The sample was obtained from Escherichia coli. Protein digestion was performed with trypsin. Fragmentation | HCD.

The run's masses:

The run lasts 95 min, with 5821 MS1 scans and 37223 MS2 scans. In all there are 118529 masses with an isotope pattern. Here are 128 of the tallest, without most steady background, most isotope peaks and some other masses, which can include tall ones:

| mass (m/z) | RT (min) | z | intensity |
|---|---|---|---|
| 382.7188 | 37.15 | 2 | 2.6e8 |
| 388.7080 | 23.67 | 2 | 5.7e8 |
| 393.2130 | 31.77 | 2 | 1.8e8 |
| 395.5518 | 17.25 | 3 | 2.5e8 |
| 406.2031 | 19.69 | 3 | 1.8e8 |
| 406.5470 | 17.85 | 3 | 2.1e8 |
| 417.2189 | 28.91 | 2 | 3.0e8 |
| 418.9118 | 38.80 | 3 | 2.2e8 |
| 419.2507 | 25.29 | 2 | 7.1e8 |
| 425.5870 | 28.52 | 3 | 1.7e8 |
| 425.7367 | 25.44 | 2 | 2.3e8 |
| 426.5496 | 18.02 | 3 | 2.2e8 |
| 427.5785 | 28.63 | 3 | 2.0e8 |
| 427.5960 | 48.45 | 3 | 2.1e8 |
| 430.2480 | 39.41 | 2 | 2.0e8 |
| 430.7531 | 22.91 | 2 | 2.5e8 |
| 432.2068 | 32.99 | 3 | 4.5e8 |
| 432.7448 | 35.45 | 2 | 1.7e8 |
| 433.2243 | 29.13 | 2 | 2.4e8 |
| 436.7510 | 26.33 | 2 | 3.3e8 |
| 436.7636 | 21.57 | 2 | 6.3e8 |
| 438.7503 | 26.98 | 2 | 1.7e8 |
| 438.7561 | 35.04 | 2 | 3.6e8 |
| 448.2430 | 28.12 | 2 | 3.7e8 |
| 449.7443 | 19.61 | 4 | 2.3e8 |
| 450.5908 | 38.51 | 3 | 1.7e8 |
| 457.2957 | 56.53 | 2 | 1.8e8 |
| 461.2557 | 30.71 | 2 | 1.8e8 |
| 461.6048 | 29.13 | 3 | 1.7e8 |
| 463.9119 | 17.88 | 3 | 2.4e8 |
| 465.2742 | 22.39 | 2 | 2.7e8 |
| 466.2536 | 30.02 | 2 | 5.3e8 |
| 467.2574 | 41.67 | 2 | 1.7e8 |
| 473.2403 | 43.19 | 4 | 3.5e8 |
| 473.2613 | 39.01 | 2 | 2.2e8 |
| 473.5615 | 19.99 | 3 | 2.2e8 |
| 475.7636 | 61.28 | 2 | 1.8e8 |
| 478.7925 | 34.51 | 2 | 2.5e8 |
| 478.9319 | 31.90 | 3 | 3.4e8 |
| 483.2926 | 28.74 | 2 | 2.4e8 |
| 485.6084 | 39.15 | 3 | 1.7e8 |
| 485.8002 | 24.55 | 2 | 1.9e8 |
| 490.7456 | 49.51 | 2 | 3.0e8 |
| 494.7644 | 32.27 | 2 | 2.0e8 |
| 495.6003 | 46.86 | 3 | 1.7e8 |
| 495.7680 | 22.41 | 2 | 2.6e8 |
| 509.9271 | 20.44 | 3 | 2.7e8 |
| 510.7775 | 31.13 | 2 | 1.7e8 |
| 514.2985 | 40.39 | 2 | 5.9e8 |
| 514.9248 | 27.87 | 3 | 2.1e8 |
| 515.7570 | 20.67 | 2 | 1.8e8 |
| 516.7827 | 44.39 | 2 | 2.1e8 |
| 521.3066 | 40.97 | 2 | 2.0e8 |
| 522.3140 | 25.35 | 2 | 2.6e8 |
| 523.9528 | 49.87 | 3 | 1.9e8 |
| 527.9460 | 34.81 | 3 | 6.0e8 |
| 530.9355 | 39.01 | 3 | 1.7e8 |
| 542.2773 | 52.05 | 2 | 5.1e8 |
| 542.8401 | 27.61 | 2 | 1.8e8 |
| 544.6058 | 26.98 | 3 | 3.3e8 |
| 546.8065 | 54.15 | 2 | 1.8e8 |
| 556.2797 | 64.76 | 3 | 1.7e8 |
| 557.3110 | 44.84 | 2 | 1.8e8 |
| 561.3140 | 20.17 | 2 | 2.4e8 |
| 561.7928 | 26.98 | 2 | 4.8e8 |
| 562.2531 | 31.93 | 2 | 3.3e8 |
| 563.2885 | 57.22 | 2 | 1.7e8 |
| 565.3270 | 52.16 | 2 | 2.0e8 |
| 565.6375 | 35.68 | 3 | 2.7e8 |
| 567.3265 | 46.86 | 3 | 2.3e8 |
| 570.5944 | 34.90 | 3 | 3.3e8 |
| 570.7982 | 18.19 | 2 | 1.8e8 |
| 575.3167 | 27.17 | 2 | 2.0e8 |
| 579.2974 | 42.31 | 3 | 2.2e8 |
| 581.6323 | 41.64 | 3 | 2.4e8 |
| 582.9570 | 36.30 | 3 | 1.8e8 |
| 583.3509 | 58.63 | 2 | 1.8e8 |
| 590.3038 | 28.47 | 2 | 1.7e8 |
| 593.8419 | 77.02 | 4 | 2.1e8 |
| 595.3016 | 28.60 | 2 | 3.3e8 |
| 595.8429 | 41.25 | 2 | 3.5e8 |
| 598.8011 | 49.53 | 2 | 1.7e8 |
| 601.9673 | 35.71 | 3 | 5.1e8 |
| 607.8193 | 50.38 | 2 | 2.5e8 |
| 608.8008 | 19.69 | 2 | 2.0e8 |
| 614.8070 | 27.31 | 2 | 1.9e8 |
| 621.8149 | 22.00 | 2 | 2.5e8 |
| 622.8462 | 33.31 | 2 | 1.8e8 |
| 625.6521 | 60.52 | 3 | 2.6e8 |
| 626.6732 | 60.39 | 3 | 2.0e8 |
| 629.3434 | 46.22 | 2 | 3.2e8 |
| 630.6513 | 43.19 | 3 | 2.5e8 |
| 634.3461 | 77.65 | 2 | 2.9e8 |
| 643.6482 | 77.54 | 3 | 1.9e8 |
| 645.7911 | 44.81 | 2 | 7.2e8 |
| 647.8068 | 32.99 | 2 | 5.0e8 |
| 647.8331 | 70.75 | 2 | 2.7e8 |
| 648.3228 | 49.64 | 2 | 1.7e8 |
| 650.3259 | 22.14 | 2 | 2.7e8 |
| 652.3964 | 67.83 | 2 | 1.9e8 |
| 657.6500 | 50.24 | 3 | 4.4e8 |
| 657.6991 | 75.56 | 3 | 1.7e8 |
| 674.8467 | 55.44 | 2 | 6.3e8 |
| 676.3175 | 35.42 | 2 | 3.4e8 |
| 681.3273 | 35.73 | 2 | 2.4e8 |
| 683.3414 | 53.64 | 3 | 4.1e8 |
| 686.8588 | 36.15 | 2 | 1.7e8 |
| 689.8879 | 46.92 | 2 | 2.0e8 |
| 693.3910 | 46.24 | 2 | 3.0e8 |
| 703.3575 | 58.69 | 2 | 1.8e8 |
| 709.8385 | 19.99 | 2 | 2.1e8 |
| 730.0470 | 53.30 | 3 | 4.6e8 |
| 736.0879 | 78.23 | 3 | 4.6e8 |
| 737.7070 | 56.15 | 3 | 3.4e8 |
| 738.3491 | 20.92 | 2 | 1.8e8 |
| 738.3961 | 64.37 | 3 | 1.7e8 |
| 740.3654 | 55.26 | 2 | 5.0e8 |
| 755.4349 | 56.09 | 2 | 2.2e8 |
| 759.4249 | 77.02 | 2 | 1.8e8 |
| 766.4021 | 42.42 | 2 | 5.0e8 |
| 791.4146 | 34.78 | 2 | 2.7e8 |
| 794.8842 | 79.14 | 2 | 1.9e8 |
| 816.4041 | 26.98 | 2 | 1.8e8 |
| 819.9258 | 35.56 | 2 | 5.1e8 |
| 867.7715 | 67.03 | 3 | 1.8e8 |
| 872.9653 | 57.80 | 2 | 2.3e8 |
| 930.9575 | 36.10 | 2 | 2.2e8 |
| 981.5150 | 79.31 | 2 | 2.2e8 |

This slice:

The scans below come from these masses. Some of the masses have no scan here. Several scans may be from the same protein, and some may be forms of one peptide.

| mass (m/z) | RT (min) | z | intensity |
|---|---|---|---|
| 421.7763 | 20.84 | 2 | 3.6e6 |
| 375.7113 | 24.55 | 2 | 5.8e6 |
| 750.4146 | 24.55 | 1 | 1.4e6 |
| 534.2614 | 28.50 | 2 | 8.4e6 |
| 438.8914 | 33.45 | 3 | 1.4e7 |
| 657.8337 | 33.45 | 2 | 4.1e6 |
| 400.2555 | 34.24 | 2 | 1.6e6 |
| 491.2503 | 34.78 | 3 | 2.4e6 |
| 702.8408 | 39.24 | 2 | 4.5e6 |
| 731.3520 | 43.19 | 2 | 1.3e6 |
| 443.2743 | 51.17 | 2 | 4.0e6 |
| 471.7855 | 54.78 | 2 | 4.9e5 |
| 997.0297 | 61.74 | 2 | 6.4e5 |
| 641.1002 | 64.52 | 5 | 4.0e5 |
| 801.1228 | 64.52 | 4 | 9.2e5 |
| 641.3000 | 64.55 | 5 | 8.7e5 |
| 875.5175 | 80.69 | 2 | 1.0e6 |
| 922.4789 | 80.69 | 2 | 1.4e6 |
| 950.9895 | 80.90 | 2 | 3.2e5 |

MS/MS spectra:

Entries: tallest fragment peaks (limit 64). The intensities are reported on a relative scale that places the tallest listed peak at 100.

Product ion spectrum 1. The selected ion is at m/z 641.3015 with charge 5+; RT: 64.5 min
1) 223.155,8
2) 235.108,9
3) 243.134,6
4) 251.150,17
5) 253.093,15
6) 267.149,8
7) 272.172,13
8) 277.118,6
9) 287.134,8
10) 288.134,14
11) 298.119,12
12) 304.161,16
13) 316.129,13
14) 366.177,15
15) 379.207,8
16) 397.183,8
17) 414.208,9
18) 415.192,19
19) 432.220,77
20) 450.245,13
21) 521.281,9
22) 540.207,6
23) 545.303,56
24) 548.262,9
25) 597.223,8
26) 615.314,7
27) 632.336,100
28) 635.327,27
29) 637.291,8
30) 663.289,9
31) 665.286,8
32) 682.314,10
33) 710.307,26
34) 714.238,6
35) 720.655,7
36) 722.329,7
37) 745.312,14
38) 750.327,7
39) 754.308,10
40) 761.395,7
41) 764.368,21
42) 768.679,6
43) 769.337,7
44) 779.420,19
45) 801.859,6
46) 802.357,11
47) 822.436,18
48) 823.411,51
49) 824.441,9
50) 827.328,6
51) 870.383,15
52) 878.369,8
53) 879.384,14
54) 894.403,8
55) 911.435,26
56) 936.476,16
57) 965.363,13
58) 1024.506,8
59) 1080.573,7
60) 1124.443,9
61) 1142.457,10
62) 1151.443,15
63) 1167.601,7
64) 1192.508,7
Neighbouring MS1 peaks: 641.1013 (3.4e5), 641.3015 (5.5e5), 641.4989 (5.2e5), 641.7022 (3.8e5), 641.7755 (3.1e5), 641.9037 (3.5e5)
Match: EWLHDSQMDLHDIHIGYSSGTFSLQER isolated at M+1
Chance of being right: 0.90
Fragment assignments: 223.155 = int. LH-28 | 235.108 = int. FS | 251.150 = int. LH | 253.093 = int. HD | 287.134 = y2-17 | 288.134 = a2 | 298.119 = b2-18 | 304.161 = y2 | 316.129 = b2 | 366.177 = int. LHD | 414.208 = y3-18 | 415.192 = y3-17 | 432.220 = y3 | 545.303 = y4 | 548.262 = b4-18 | 615.314 = y5-17 | 632.336 = y5 | 663.289 = b5-18 | 745.312 = b12-18^2+ | 750.327 = b6-18 | 761.395 = y6-18 | 801.859 = b13-18^2+ | 802.357 = b13-18^2+ isotope | 870.383 = b14-18^2+ | 879.384 = b14^2+ | 1024.506 = y9 | 1124.443 = b9-18 | 1142.457 = b9

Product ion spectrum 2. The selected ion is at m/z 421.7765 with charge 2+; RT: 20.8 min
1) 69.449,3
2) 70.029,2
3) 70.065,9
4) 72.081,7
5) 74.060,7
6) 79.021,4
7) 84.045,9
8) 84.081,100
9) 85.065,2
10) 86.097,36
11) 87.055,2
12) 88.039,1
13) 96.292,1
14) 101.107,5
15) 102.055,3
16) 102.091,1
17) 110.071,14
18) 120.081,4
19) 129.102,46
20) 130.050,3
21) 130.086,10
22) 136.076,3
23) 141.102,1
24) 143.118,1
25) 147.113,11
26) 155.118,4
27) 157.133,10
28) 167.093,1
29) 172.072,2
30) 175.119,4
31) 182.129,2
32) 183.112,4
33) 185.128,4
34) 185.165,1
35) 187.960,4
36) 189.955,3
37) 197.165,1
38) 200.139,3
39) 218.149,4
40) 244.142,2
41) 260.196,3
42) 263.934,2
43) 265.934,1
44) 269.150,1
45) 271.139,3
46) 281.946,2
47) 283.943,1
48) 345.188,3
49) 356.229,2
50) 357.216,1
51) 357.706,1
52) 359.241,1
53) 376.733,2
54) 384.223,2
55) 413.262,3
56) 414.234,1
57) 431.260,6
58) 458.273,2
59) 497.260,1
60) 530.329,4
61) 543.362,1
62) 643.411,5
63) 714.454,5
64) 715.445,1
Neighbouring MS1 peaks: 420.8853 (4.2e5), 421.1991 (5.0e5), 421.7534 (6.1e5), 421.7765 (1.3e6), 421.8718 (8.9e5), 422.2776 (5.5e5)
Match: KALVGNLK
Chance of being right: 0.99
Fragment assignments: 72.081 = V immonium | 84.081 = K-17 immonium | 86.097 = L/I immonium | 87.055 = N immonium | 101.107 = a1 | 129.102 = y1-18 | 130.086 = y1-17 | 147.113 = y1 | 182.129 = b2-18 | 183.112 = b2-17 | 200.139 = b2 | 260.196 = y2 | 271.139 = int. VGN | 356.229 = y3-18 | 357.216 = y3-17 | 384.223 = int. LVGN | 413.262 = parent-17^2+ | 414.234 = y4-17 | 431.260 = y4 | 530.329 = y5 | 643.411 = y6 | 714.454 = y7

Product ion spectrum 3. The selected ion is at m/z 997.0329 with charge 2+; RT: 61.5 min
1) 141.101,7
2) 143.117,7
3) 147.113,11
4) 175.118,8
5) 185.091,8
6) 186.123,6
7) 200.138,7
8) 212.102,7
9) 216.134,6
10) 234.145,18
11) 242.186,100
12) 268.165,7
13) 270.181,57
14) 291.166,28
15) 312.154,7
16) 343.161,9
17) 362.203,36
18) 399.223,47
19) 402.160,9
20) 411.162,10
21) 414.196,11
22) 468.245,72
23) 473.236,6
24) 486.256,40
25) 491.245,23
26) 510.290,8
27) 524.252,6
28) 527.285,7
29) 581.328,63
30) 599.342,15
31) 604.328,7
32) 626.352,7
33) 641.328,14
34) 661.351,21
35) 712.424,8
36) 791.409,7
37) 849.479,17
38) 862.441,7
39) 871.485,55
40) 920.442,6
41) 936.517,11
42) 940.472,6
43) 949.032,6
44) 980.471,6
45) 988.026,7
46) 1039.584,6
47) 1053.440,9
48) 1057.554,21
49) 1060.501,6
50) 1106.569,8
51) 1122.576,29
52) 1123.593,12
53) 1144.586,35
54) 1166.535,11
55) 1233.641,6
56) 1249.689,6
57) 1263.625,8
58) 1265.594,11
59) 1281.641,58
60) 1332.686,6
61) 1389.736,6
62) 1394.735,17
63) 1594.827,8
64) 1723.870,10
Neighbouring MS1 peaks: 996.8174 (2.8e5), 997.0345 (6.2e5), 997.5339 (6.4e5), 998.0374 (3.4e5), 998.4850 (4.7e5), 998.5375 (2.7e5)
Match: [Carbamidomethyl]-VIESLIHSGEPLGLEAGSK
Chance of being right: 0.75
Alternative assignments: other 0.25
Fragment assignments: 147.113 = y1 | 216.134 = y2-18 | 234.145 = y2 | 242.186 = a2 | 268.165 = int. PLG | 270.181 = b2 | 291.166 = y3 | 362.203 = y4 | 399.223 = b3 | 411.162 = int. HSGE | 468.245 = b4-18 | 473.236 = y5-18 | 486.256 = b4 | 491.245 = y5 | 510.290 = int. PLGLE | 581.328 = b5-18 | 599.342 = b5 | 604.328 = y6 | 641.328 = y13^2+ | 661.351 = y7 | 712.424 = b6 | 849.479 = b7 | 862.441 = y17^2+ | 871.485 = y9 | 936.517 = b8 | 988.026 = parent-18^2+ | 1057.554 = y11 | 1122.576 = b10 | 1144.586 = y12 | 1263.625 = y13-18 | 1281.641 = y13 | 1389.736 = b13 | 1394.735 = y14 | 1594.827 = y16 | 1723.870 = y17

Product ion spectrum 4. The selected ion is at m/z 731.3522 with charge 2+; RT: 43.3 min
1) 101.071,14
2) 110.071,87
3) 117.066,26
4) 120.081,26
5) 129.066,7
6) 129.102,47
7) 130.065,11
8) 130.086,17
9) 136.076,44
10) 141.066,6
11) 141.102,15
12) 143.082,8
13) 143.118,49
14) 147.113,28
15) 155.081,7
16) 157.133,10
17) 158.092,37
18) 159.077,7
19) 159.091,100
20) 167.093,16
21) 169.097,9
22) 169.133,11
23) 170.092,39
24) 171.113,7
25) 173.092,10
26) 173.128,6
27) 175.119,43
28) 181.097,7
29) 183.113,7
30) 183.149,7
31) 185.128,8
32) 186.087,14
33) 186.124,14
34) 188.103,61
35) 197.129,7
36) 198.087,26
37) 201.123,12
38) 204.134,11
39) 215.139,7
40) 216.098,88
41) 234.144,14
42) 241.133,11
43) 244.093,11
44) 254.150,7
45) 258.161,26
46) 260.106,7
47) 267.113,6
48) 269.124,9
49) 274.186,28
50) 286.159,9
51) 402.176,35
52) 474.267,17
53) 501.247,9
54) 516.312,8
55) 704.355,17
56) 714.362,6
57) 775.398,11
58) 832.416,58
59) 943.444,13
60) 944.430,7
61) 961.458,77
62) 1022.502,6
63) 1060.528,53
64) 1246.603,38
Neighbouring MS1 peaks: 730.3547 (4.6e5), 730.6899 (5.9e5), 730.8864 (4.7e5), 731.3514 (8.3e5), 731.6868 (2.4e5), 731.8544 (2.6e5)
Match: [Carbamidomethyl]-SAWVEGATEAEVR
Chance of being right: 0.70
Alternative assignments: other 0.30
Fragment assignments: 101.071 = int. GA-28 | 117.066 = a1 | 129.066 = int. GA | 155.081 = int. AT-18 | 158.092 = y1-17 | 159.091 = W immonium | 173.092 = int. AT | 175.119 = y1 | 188.103 = a2 | 198.087 = b2-18 | 216.098 = b2 | 274.186 = y2 | 402.176 = b3 | 474.267 = y4 | 501.247 = b4 | 704.355 = y6 | 775.398 = y7 | 832.416 = y8 | 943.444 = y9-18 | 944.430 = y9-17 | 961.458 = y9 | 1060.528 = y10 | 1246.603 = y11

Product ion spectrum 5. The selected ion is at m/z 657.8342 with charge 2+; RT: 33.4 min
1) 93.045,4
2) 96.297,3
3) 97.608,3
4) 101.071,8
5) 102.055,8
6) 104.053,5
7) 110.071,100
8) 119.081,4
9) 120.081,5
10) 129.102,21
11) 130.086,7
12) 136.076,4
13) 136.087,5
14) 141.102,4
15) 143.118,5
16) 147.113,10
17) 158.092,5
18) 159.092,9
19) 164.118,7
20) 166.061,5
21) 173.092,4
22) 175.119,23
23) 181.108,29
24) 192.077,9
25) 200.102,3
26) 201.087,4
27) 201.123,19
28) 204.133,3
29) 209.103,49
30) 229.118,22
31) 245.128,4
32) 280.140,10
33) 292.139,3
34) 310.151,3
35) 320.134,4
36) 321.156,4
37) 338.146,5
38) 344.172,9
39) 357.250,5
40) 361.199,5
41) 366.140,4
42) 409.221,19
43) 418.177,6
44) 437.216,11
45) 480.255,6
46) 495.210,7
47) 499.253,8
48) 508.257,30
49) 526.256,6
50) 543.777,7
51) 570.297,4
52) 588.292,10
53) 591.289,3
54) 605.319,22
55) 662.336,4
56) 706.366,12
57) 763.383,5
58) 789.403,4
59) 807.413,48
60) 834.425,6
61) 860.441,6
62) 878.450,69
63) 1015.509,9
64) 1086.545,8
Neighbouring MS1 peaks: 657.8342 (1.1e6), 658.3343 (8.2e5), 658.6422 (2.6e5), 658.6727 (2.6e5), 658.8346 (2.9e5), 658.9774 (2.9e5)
Match: VEAHATTPFWR
Chance of being right: 0.99
Fragment assignments: 102.055 = E immonium | 110.071 = H immonium | 120.081 = F immonium | 158.092 = y1-17 | 159.092 = W immonium | 173.092 = int. AT | 175.119 = y1 | 181.108 = int. AH-28 | 201.087 = int. EA | 201.123 = a2 | 209.103 = int. AH | 229.118 = b2 | 245.128 = int. PF | 280.140 = int. AHA | 292.139 = int. HAT-18 | 310.151 = int. HAT | 320.134 = int. EAH-18 | 338.146 = int. EAH | 344.172 = y2-17 | 361.199 = y2 | 409.221 = a4 | 437.216 = b4 | 499.253 = y8-18^2+ | 543.777 = y9^2+ | 588.292 = y4-17 | 591.289 = b6-18 | 605.319 = y4 | 706.366 = y5 | 860.441 = y7-18 | 878.450 = y7 | 1015.509 = y8 | 1086.545 = y9

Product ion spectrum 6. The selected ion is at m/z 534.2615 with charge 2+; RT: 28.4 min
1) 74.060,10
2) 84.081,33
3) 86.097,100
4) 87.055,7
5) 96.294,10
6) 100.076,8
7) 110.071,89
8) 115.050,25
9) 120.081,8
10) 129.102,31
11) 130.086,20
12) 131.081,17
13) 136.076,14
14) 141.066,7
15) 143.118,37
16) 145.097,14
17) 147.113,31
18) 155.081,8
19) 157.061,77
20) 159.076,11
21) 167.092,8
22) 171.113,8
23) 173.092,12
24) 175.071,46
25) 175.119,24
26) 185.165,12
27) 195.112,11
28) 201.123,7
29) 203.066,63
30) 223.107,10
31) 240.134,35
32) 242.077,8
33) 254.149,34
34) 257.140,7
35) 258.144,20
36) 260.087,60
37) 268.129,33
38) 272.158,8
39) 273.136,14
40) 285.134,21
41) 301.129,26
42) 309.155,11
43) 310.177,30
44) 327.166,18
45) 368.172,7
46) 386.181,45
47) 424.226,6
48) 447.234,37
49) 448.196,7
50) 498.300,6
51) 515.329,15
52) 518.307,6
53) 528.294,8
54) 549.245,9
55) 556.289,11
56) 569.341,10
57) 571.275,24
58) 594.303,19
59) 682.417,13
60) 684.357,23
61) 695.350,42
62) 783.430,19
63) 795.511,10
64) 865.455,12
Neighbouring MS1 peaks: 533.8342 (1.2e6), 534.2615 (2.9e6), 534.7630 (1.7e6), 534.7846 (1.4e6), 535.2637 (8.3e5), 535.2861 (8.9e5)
Match: SDGLTFHYK
Chance of being right: 0.99
Fragment assignments: 74.060 = T immonium | 84.081 = K-17 immonium | 86.097 = L/I immonium | 110.071 = H immonium | 120.081 = F immonium | 129.102 = y1-18 | 130.086 = y1-17 | 136.076 = Y immonium | 143.118 = int. GL-28 | 147.113 = y1 | 171.113 = int. GL | 175.071 = a2 | 203.066 = b2 | 242.077 = b3-18 | 257.140 = int. FH-28 | 260.087 = b3 | 273.136 = int. HY-28 | 285.134 = int. FH | 301.129 = int. HY | 310.177 = y2 | 368.172 = int. TFH-18 | 386.181 = int. TFH | 424.226 = y7-18^2+ | 447.234 = y3 | 448.196 = int. FHY | 549.245 = int. TFHY | 594.303 = y4 | 695.350 = y5 | 865.455 = y7
Likely co-fragmented peptide: ATVILAHTIK, 2+, precursor 533.83. Ions: 173.092 = b2 | 272.158 = b3 | 498.300 = y4 | 569.341 = y5 | 795.511 = y7

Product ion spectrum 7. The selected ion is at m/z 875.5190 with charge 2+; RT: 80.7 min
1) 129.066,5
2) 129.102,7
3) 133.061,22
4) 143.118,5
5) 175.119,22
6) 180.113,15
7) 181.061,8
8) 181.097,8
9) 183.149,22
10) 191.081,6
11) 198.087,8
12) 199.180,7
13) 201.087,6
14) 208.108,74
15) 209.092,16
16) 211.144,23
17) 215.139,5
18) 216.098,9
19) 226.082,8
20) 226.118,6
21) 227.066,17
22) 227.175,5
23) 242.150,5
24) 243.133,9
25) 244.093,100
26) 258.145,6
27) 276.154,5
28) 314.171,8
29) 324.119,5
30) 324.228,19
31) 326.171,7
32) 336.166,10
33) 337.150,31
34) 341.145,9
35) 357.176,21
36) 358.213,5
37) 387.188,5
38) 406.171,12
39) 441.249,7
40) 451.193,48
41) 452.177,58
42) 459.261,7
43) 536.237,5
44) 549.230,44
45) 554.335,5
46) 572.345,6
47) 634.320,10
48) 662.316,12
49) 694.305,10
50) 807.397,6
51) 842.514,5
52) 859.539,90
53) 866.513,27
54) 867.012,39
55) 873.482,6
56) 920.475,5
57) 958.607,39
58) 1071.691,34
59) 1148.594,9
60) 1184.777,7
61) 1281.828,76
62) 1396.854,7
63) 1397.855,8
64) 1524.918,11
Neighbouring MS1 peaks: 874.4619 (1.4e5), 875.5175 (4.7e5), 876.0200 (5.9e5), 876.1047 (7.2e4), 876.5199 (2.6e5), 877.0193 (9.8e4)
Match: QPQDPLLVPLFTLIR
Chance of being right: 0.99
Fragment assignments: 175.119 = y1 | 183.149 = int. PL-28 | 199.180 = int. LL-28 | 208.108 = b2-18 | 209.092 = b2-17 | 211.144 = int. PL | 215.139 = int. TL | 216.098 = int. QD-28 | 226.118 = b2 | 227.175 = int. LL | 244.093 = int. QD | 324.228 = int. PLL | 326.171 = int. DPL | 336.166 = b3-18 | 337.150 = b3-17 | 341.145 = int. PQD | 358.213 = int. PLF | 451.193 = b4-18 | 452.177 = b4-17 | 459.261 = int. PLFT | 549.230 = b5-17 | 572.345 = int. PLFTL | 662.316 = b6-17 | 842.514 = y7-17 | 859.539 = y7 | 866.513 = parent-18^2+ | 867.012 = parent-18^2+ isotope | 873.482 = b8-18 | 958.607 = y8 | 1071.691 = y9 | 1184.777 = y10 | 1281.828 = y11 | 1396.854 = y12 | 1397.855 = y12 isotope | 1524.918 = y13

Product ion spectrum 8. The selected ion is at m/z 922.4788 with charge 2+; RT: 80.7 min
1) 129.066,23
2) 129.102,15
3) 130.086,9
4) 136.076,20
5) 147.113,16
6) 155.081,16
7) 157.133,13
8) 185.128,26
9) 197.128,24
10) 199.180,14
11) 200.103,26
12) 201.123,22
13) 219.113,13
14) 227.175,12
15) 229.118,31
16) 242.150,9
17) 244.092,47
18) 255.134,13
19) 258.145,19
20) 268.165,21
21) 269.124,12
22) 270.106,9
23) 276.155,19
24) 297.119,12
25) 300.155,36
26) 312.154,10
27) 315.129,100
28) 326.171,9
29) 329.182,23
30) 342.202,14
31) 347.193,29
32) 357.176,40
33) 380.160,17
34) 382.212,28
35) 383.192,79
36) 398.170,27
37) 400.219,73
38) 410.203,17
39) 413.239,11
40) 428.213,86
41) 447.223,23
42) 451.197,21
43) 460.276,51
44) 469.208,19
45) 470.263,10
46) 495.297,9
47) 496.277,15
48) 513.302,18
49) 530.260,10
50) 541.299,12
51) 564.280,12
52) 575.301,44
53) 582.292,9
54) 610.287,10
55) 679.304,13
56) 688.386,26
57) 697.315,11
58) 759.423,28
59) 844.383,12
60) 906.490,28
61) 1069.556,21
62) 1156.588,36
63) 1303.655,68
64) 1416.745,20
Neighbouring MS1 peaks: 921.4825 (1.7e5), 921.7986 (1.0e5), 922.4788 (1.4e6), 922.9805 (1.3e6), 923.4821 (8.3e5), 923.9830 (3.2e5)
Match: AGADLIFSYFALDLAEK
Chance of being right: 0.99
Fragment assignments: 129.066 = b2 | 129.102 = y1-18 | 130.086 = y1-17 | 136.076 = Y immonium | 147.113 = y1 | 157.133 = int. AL-28 | 185.128 = int. AL | 199.180 = int. LI-28 | 200.103 = b3 | 201.123 = int. DL-28 | 219.113 = int. FA | 227.175 = int. LI | 229.118 = int. DL | 244.092 = int. GAD | 258.145 = y2-18 | 276.155 = y2 | 297.119 = b4-18 | 300.155 = int. ADL | 315.129 = b4 | 329.182 = y3-18 | 342.202 = int. DLI | 347.193 = y3 | 357.176 = int. GADL | 380.160 = int. FSY-18 | 398.170 = int. FSY | 400.219 = a5 | 410.203 = b5-18 | 413.239 = int. ADLI | 428.213 = b5 | 447.223 = int. FALD | 460.276 = y4 | 469.208 = int. SYFA | 513.302 = a6 | 541.299 = b6 | 575.301 = y5 | 688.386 = y6 | 759.423 = y7 | 906.490 = y8 | 1069.556 = y9 | 1303.655 = y11 | 1416.745 = y12

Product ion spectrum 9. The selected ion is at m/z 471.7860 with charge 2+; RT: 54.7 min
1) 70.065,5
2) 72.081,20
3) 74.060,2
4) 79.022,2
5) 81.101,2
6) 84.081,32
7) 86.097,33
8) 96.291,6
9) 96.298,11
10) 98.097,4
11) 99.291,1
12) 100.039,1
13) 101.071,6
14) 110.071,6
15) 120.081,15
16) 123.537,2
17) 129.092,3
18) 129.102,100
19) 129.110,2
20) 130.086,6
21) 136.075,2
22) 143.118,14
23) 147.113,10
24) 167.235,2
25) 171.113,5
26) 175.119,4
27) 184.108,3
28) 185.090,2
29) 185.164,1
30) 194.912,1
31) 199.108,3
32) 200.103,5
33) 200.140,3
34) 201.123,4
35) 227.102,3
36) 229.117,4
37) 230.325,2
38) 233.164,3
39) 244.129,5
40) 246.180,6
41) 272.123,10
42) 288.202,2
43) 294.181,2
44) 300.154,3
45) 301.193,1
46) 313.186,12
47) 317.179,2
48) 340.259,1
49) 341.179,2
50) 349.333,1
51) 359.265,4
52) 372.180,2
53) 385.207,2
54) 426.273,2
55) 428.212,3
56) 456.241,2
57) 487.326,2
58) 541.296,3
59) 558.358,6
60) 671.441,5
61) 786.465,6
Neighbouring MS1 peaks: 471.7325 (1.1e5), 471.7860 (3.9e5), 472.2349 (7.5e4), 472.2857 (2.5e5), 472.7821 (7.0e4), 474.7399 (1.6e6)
Match: [Carbamidomethyl]-VDLAQLVK
Chance of being right: 0.90
Fragment assignments: 72.081 = V immonium | 84.081 = K-17 immonium | 86.097 = L/I immonium | 101.071 = Q immonium | 129.102 = a1 | 130.086 = y1-17 | 147.113 = y1 | 200.103 = int. AQ | 201.123 = int. DL-28 | 229.117 = int. DL | 244.129 = a2 | 246.180 = y2 | 272.123 = b2 | 300.154 = int. DLA | 313.186 = int. LAQ | 359.265 = y3 | 385.207 = b3 | 426.273 = int. LAQL | 428.212 = int. DLAQ | 456.241 = b4 | 487.326 = y4 | 558.358 = y5 | 671.441 = y6 | 786.465 = y7

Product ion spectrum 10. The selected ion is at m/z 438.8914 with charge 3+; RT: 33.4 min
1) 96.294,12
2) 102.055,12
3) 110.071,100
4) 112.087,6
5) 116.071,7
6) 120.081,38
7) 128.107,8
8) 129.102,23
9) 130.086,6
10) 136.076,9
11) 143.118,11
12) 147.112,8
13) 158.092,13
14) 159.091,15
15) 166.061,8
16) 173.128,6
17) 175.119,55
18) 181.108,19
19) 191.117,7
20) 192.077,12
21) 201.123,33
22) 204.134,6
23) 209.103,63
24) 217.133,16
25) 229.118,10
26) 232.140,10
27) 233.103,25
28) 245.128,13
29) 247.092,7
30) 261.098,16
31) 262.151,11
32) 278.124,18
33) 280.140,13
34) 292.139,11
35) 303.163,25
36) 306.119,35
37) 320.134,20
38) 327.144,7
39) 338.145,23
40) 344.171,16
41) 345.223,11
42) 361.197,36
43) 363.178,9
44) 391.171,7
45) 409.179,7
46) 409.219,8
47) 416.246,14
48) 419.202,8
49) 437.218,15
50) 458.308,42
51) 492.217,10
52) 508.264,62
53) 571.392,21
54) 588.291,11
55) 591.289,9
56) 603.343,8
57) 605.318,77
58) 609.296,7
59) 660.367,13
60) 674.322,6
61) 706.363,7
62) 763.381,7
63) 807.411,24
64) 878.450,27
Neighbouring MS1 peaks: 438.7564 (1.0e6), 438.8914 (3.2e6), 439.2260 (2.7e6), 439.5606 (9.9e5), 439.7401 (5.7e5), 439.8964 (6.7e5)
The same neutral mass as scan 5, in a different charge state and at about the same time. Recurring here: scan 5's b2, b4, y1, y2, y4, y5 and y7.
Match: VEAHATTPFWR
Chance of being right: 0.99
Fragment assignments: 102.055 = E immonium | 110.071 = H immonium | 112.087 = R-17 immonium | 120.081 = F immonium | 158.092 = y1-17 | 159.091 = W immonium | 175.119 = y1 | 181.108 = int. AH-28 | 201.123 = a2 | 209.103 = int. AH | 217.133 = int. PF-28 | 229.118 = b2 | 245.128 = int. PF | 280.140 = int. AHA | 303.163 = y4^2+ | 320.134 = int. EAH-18 | 338.145 = int. EAH | 344.171 = y2-17 | 361.197 = y2 | 409.179 = int. EAHA | 409.219 = a4 | 419.202 = b4-18 | 437.218 = b4 | 508.264 = y3 | 588.291 = y4-17 | 591.289 = b6-18 | 605.318 = y4 | 609.296 = b6 | 706.363 = y5 | 878.450 = y7

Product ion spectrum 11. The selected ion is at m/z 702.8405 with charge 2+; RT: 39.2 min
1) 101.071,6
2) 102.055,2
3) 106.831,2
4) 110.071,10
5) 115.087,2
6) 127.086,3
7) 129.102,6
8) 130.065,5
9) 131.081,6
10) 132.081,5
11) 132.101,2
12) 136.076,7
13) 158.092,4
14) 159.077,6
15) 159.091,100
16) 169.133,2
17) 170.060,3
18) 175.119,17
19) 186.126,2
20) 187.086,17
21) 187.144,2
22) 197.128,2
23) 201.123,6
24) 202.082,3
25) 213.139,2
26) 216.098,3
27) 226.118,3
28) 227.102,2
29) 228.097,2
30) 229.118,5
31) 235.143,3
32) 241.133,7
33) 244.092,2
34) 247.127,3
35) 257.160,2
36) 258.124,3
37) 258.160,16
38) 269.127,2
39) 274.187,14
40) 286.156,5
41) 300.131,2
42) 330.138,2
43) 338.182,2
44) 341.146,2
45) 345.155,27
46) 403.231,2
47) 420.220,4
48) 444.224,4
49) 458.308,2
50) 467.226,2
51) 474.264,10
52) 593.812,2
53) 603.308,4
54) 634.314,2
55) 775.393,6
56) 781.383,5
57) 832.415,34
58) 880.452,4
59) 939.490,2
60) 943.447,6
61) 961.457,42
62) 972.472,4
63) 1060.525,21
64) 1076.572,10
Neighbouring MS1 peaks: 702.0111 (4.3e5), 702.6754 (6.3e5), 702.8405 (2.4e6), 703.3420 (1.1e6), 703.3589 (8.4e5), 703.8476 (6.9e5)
Match: SAWVEGATEAEVR
Chance of being right: 0.99
Fragment assignments: 102.055 = E immonium | 131.081 = a2 | 158.092 = y1-17 | 159.077 = b2 | 159.091 = W immonium | 175.119 = y1 | 201.123 = int. VE-28 | 229.118 = int. VE | 257.160 = y2-17 | 258.124 = int. AW | 258.160 = int. WV-28 | 274.187 = y2 | 286.156 = int. WV | 345.155 = b3 | 403.231 = y3 | 444.224 = b4 | 474.264 = y4 | 603.308 = y5 | 775.393 = y7 | 832.415 = y8 | 943.447 = y9-18 | 961.457 = y9 | 1060.525 = y10

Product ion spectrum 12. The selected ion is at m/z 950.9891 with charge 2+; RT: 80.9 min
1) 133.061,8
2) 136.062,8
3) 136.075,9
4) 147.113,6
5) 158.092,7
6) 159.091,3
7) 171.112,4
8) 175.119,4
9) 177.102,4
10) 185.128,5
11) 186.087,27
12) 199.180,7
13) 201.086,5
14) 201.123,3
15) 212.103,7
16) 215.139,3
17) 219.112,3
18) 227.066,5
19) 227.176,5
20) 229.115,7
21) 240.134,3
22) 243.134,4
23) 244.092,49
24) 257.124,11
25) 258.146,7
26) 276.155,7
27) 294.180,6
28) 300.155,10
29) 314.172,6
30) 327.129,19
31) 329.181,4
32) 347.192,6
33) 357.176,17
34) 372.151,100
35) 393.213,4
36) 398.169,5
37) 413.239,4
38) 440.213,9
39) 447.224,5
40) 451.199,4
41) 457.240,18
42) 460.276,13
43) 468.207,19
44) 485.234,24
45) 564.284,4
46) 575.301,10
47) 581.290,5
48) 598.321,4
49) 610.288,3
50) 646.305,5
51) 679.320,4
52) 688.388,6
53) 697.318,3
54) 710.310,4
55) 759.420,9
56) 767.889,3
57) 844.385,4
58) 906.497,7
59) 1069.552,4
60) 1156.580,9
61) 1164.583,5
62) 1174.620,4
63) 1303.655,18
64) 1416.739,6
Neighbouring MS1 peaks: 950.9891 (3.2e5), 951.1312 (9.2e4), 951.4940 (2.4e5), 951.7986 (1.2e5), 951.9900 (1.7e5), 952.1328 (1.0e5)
Relative to scan 8, this peptide measures about 57.02 Da heavier. Shared peaks include that scan's y4, y5, y6, y7, y8, y9, y11 and y12. Moved by the same mass: that scan's b2 to 186.087, b3 to 257.124, b4 to 372.151, b5 to 485.234, b6 to 598.321.
Match: [Carbamidomethyl]-AGADLIFSYFALDLAEK
Chance of being right: 0.70
Alternative assignments: other 0.30
Fragment assignments: 136.075 = Y immonium | 147.113 = y1 | 158.092 = a2 | 185.128 = int. AL | 186.087 = b2 | 199.180 = int. LI-28 | 201.086 = int. AE | 219.112 = int. FA | 227.176 = int. LI | 244.092 = int. GAD | 257.124 = b3 | 258.146 = y2-18 | 276.155 = y2 | 300.155 = int. ADL | 314.172 = int. LAE | 329.181 = y3-18 | 347.192 = y3 | 357.176 = int. GADL | 372.151 = b4 | 398.169 = int. FSY | 413.239 = int. ADLI | 447.224 = int. FALD | 457.240 = a5 | 460.276 = y4 | 485.234 = b5 | 575.301 = y5 | 598.321 = b6 | 688.388 = y6 | 759.420 = y7 | 906.497 = y8 | 1069.552 = y9 | 1156.580 = y10 | 1303.655 = y11 | 1416.739 = y12

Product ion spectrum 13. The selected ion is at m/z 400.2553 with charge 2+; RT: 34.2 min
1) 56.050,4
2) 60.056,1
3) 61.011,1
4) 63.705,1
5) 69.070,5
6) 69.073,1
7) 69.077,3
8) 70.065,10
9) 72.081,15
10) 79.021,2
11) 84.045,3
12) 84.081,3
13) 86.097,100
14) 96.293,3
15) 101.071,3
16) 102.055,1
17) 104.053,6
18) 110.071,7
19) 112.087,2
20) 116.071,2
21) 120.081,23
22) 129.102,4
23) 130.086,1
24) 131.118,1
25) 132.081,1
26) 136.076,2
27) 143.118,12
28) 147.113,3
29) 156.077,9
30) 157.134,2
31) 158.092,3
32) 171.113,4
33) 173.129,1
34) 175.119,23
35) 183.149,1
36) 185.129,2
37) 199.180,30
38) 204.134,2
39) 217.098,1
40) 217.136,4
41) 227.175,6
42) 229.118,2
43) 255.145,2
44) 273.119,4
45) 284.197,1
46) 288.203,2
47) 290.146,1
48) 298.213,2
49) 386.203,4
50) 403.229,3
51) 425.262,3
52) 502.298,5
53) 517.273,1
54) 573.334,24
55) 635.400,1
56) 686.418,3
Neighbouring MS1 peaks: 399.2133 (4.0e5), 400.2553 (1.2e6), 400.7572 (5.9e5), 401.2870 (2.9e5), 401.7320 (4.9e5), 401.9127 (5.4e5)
Match: IIAVIDR
Chance of being right: 0.99
Fragment assignments: 72.081 = V immonium | 86.097 = L/I immonium | 112.087 = R-17 immonium | 143.118 = int. AV-28 | 157.134 = int. IA-28 | 158.092 = y1-17 | 171.113 = int. AV | 175.119 = y1 | 185.129 = int. IA | 199.180 = a2 | 227.175 = b2 | 229.118 = int. ID | 273.119 = y2-17 | 284.197 = int. IAV | 290.146 = y2 | 298.213 = b3 | 386.203 = y3-17 | 403.229 = y3 | 502.298 = y4 | 573.334 = y5 | 686.418 = y6

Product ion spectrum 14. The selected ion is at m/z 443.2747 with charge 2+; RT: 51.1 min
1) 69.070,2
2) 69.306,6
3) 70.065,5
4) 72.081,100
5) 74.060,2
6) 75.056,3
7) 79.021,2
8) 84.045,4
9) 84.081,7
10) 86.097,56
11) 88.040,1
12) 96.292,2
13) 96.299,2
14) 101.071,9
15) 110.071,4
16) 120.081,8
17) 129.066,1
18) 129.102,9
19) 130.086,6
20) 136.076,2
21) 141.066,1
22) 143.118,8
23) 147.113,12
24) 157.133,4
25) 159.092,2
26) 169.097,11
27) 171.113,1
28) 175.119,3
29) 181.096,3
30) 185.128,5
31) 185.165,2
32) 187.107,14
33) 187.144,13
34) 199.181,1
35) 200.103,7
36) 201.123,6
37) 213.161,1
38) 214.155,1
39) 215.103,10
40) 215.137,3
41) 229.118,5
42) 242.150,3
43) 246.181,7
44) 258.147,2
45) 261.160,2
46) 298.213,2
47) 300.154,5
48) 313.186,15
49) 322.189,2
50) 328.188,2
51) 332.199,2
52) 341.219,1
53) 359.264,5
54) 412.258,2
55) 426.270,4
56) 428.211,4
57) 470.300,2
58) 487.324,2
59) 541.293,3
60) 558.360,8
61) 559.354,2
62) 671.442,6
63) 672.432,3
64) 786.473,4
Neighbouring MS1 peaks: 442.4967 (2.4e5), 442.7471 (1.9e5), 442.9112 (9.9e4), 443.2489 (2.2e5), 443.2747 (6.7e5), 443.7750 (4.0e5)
Against scan 9, this peptide measures about 57.02 Da lighter. The peaks in common include that scan's y1, y2, y3, y4, y5, y6 and y7. Shifted by that mass: scan 9's b2 to 215.103, b3 to 328.188.
Match: VDLAQLVK
Chance of being right: 0.99
Fragment assignments: 72.081 = V immonium | 84.045 = Q-17 immonium | 84.081 = K-17 immonium | 86.097 = L/I immonium | 88.040 = D immonium | 101.071 = Q immonium | 129.102 = y1-18 | 130.086 = y1-17 | 147.113 = y1 | 157.133 = int. LA-28 | 185.128 = int. LA | 185.165 = int. LV-28 | 187.107 = a2 | 200.103 = int. AQ | 201.123 = int. DL-28 | 213.161 = int. LV | 214.155 = int. QL-28 | 215.103 = b2 | 229.118 = int. DL | 242.150 = int. QL | 246.181 = y2 | 300.154 = int. DLA | 313.186 = int. LAQ | 328.188 = b3 | 341.219 = int. QLV | 359.264 = y3 | 412.258 = int. AQLV | 426.270 = int. LAQL | 428.211 = int. DLAQ | 470.300 = y4-17 | 487.324 = y4 | 558.360 = y5 | 671.442 = y6 | 786.473 = y7

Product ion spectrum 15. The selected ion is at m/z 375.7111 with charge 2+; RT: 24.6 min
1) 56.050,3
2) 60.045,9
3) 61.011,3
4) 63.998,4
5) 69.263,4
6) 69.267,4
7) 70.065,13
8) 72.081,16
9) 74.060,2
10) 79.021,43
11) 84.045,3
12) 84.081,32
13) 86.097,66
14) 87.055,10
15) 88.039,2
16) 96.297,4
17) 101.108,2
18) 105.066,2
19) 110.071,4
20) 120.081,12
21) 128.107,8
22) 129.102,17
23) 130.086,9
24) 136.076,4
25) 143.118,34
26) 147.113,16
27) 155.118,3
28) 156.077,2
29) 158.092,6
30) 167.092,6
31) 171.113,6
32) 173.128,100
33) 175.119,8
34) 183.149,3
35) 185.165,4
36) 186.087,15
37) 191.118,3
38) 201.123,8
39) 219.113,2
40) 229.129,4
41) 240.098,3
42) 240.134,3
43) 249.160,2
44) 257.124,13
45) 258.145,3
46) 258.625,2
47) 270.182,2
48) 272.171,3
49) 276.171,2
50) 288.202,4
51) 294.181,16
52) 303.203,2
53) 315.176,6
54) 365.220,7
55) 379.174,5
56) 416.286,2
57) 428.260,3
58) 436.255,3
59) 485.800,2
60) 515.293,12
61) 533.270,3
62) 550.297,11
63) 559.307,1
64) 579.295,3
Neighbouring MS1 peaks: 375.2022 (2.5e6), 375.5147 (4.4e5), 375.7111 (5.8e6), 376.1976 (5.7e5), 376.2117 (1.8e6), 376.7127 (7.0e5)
Match: SINAAFK
Chance of being right: 0.99
Fragment assignments: 60.045 = a1 | 84.081 = K-17 immonium | 86.097 = L/I immonium | 87.055 = N immonium | 101.108 = K immonium | 120.081 = F immonium | 129.102 = y1-18 | 130.086 = y1-17 | 147.113 = y1 | 158.092 = int. NA-28 | 173.128 = a2 | 186.087 = int. NA | 191.118 = int. AF-28 | 201.123 = b2 | 219.113 = int. AF | 257.124 = int. NAA | 276.171 = y2-18 | 294.181 = y2 | 365.220 = y3 | 436.255 = y4 | 533.270 = y5-17 | 550.297 = y5

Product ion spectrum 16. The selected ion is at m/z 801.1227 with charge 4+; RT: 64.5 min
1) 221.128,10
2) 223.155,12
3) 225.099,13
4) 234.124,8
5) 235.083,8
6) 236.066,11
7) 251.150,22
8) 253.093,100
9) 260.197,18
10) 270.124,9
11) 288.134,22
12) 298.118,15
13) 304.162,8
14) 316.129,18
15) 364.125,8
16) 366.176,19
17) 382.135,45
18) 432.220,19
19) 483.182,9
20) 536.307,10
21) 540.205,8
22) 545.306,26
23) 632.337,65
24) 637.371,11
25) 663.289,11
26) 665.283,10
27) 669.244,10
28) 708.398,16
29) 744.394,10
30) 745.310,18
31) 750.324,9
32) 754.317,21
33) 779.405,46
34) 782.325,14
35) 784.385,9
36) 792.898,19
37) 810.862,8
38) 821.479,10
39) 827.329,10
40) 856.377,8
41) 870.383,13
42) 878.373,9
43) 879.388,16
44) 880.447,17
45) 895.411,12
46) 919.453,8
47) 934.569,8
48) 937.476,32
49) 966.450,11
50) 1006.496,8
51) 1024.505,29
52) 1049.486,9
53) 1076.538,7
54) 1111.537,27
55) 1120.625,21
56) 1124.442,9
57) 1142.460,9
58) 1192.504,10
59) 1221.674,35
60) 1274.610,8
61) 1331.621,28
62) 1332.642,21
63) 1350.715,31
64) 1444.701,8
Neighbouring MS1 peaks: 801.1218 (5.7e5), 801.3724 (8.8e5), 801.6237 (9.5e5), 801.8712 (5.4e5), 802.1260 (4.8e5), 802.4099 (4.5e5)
Match: EWLHDSQMDLHDIHIGYSSGTFSLQER
Chance of being right: 0.99
Fragment assignments: 223.155 = int. LH-28 | 225.099 = int. HD-28 | 251.150 = int. LH | 253.093 = int. HD | 288.134 = a2 | 298.118 = b2-18 | 304.162 = y2 | 316.129 = b2 | 366.176 = int. LHD | 432.220 = y3 | 545.306 = y4 | 632.337 = y5 | 663.289 = b5-18 | 745.310 = b12-18^2+ | 750.324 = b6-18 | 754.317 = b12^2+ | 779.405 = y6 | 810.862 = b13^2+ | 870.383 = b14-18^2+ | 878.373 = b7-18 | 879.388 = b14^2+ | 880.447 = y7 | 937.476 = y8 | 1006.496 = y9-18 | 1024.505 = y9 | 1111.537 = y10 | 1124.442 = b9-18 | 1142.460 = b9 | 1274.610 = y11 | 1331.621 = y12 | 1444.701 = y13

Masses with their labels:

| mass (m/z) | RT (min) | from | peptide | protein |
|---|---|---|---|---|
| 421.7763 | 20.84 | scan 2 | KALVGNLK | yggN |
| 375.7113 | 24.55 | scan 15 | SINAAFK | speA |
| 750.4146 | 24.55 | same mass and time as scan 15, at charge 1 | SINAAFK | speA |
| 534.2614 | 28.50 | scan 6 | SDGLTFHYK | yggN |
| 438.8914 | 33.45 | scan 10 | VEAHATTPFWR | ycdY |
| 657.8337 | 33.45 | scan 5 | VEAHATTPFWR | ycdY |
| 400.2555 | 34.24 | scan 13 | IIAVIDR | yqjI |
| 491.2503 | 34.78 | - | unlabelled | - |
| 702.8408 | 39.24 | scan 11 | SAWVEGATEAEVR | ycdY |
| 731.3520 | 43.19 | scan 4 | [Carbamidomethyl]-SAWVEGATEAEVR (uncertain) | ycdY, if the peptide is right |
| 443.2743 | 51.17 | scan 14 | VDLAQLVK | speA |
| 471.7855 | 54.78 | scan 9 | [Carbamidomethyl]-VDLAQLVK | speA |
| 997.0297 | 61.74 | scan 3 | [Carbamidomethyl]-VIESLIHSGEPLGLEAGSK (uncertain) | speA, if the peptide is right |
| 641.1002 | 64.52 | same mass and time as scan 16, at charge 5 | EWLHDSQMDLHDIHIGYSSGTFSLQER | speA |
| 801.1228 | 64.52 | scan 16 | EWLHDSQMDLHDIHIGYSSGTFSLQER | speA |
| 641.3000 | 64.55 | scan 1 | EWLHDSQMDLHDIHIGYSSGTFSLQER isolated at M+1 | speA |
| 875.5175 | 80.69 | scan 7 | QPQDPLLVPLFTLIR | ycdY |
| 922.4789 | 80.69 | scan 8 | AGADLIFSYFALDLAEK | hemB |
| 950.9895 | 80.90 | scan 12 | [Carbamidomethyl]-AGADLIFSYFALDLAEK (uncertain) | hemB, if the peptide is right |

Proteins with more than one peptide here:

- Scans 1, 9, 14, 15 and 16: 3 peptides of Biosynthetic arginine decarboxylase (speA, Q8XCX9). These scans cover residues 70-77, 102-108 and 419-445 of its 658 residues. Scan 3 may belong here too.
- Scans 2 and 6: 2 peptides of Uncharacterized protein YggN (yggN, P0ADT1). These scans cover residues 139-147 and 232-239 of its 239 residues.
- Scans 5, 7, 10 and 11: 3 peptides of Chaperone protein YcdY (ycdY, P75915). These scans cover residues 18-32, 80-92 and 151-161 of its 184 residues. Scan 4 may belong here too.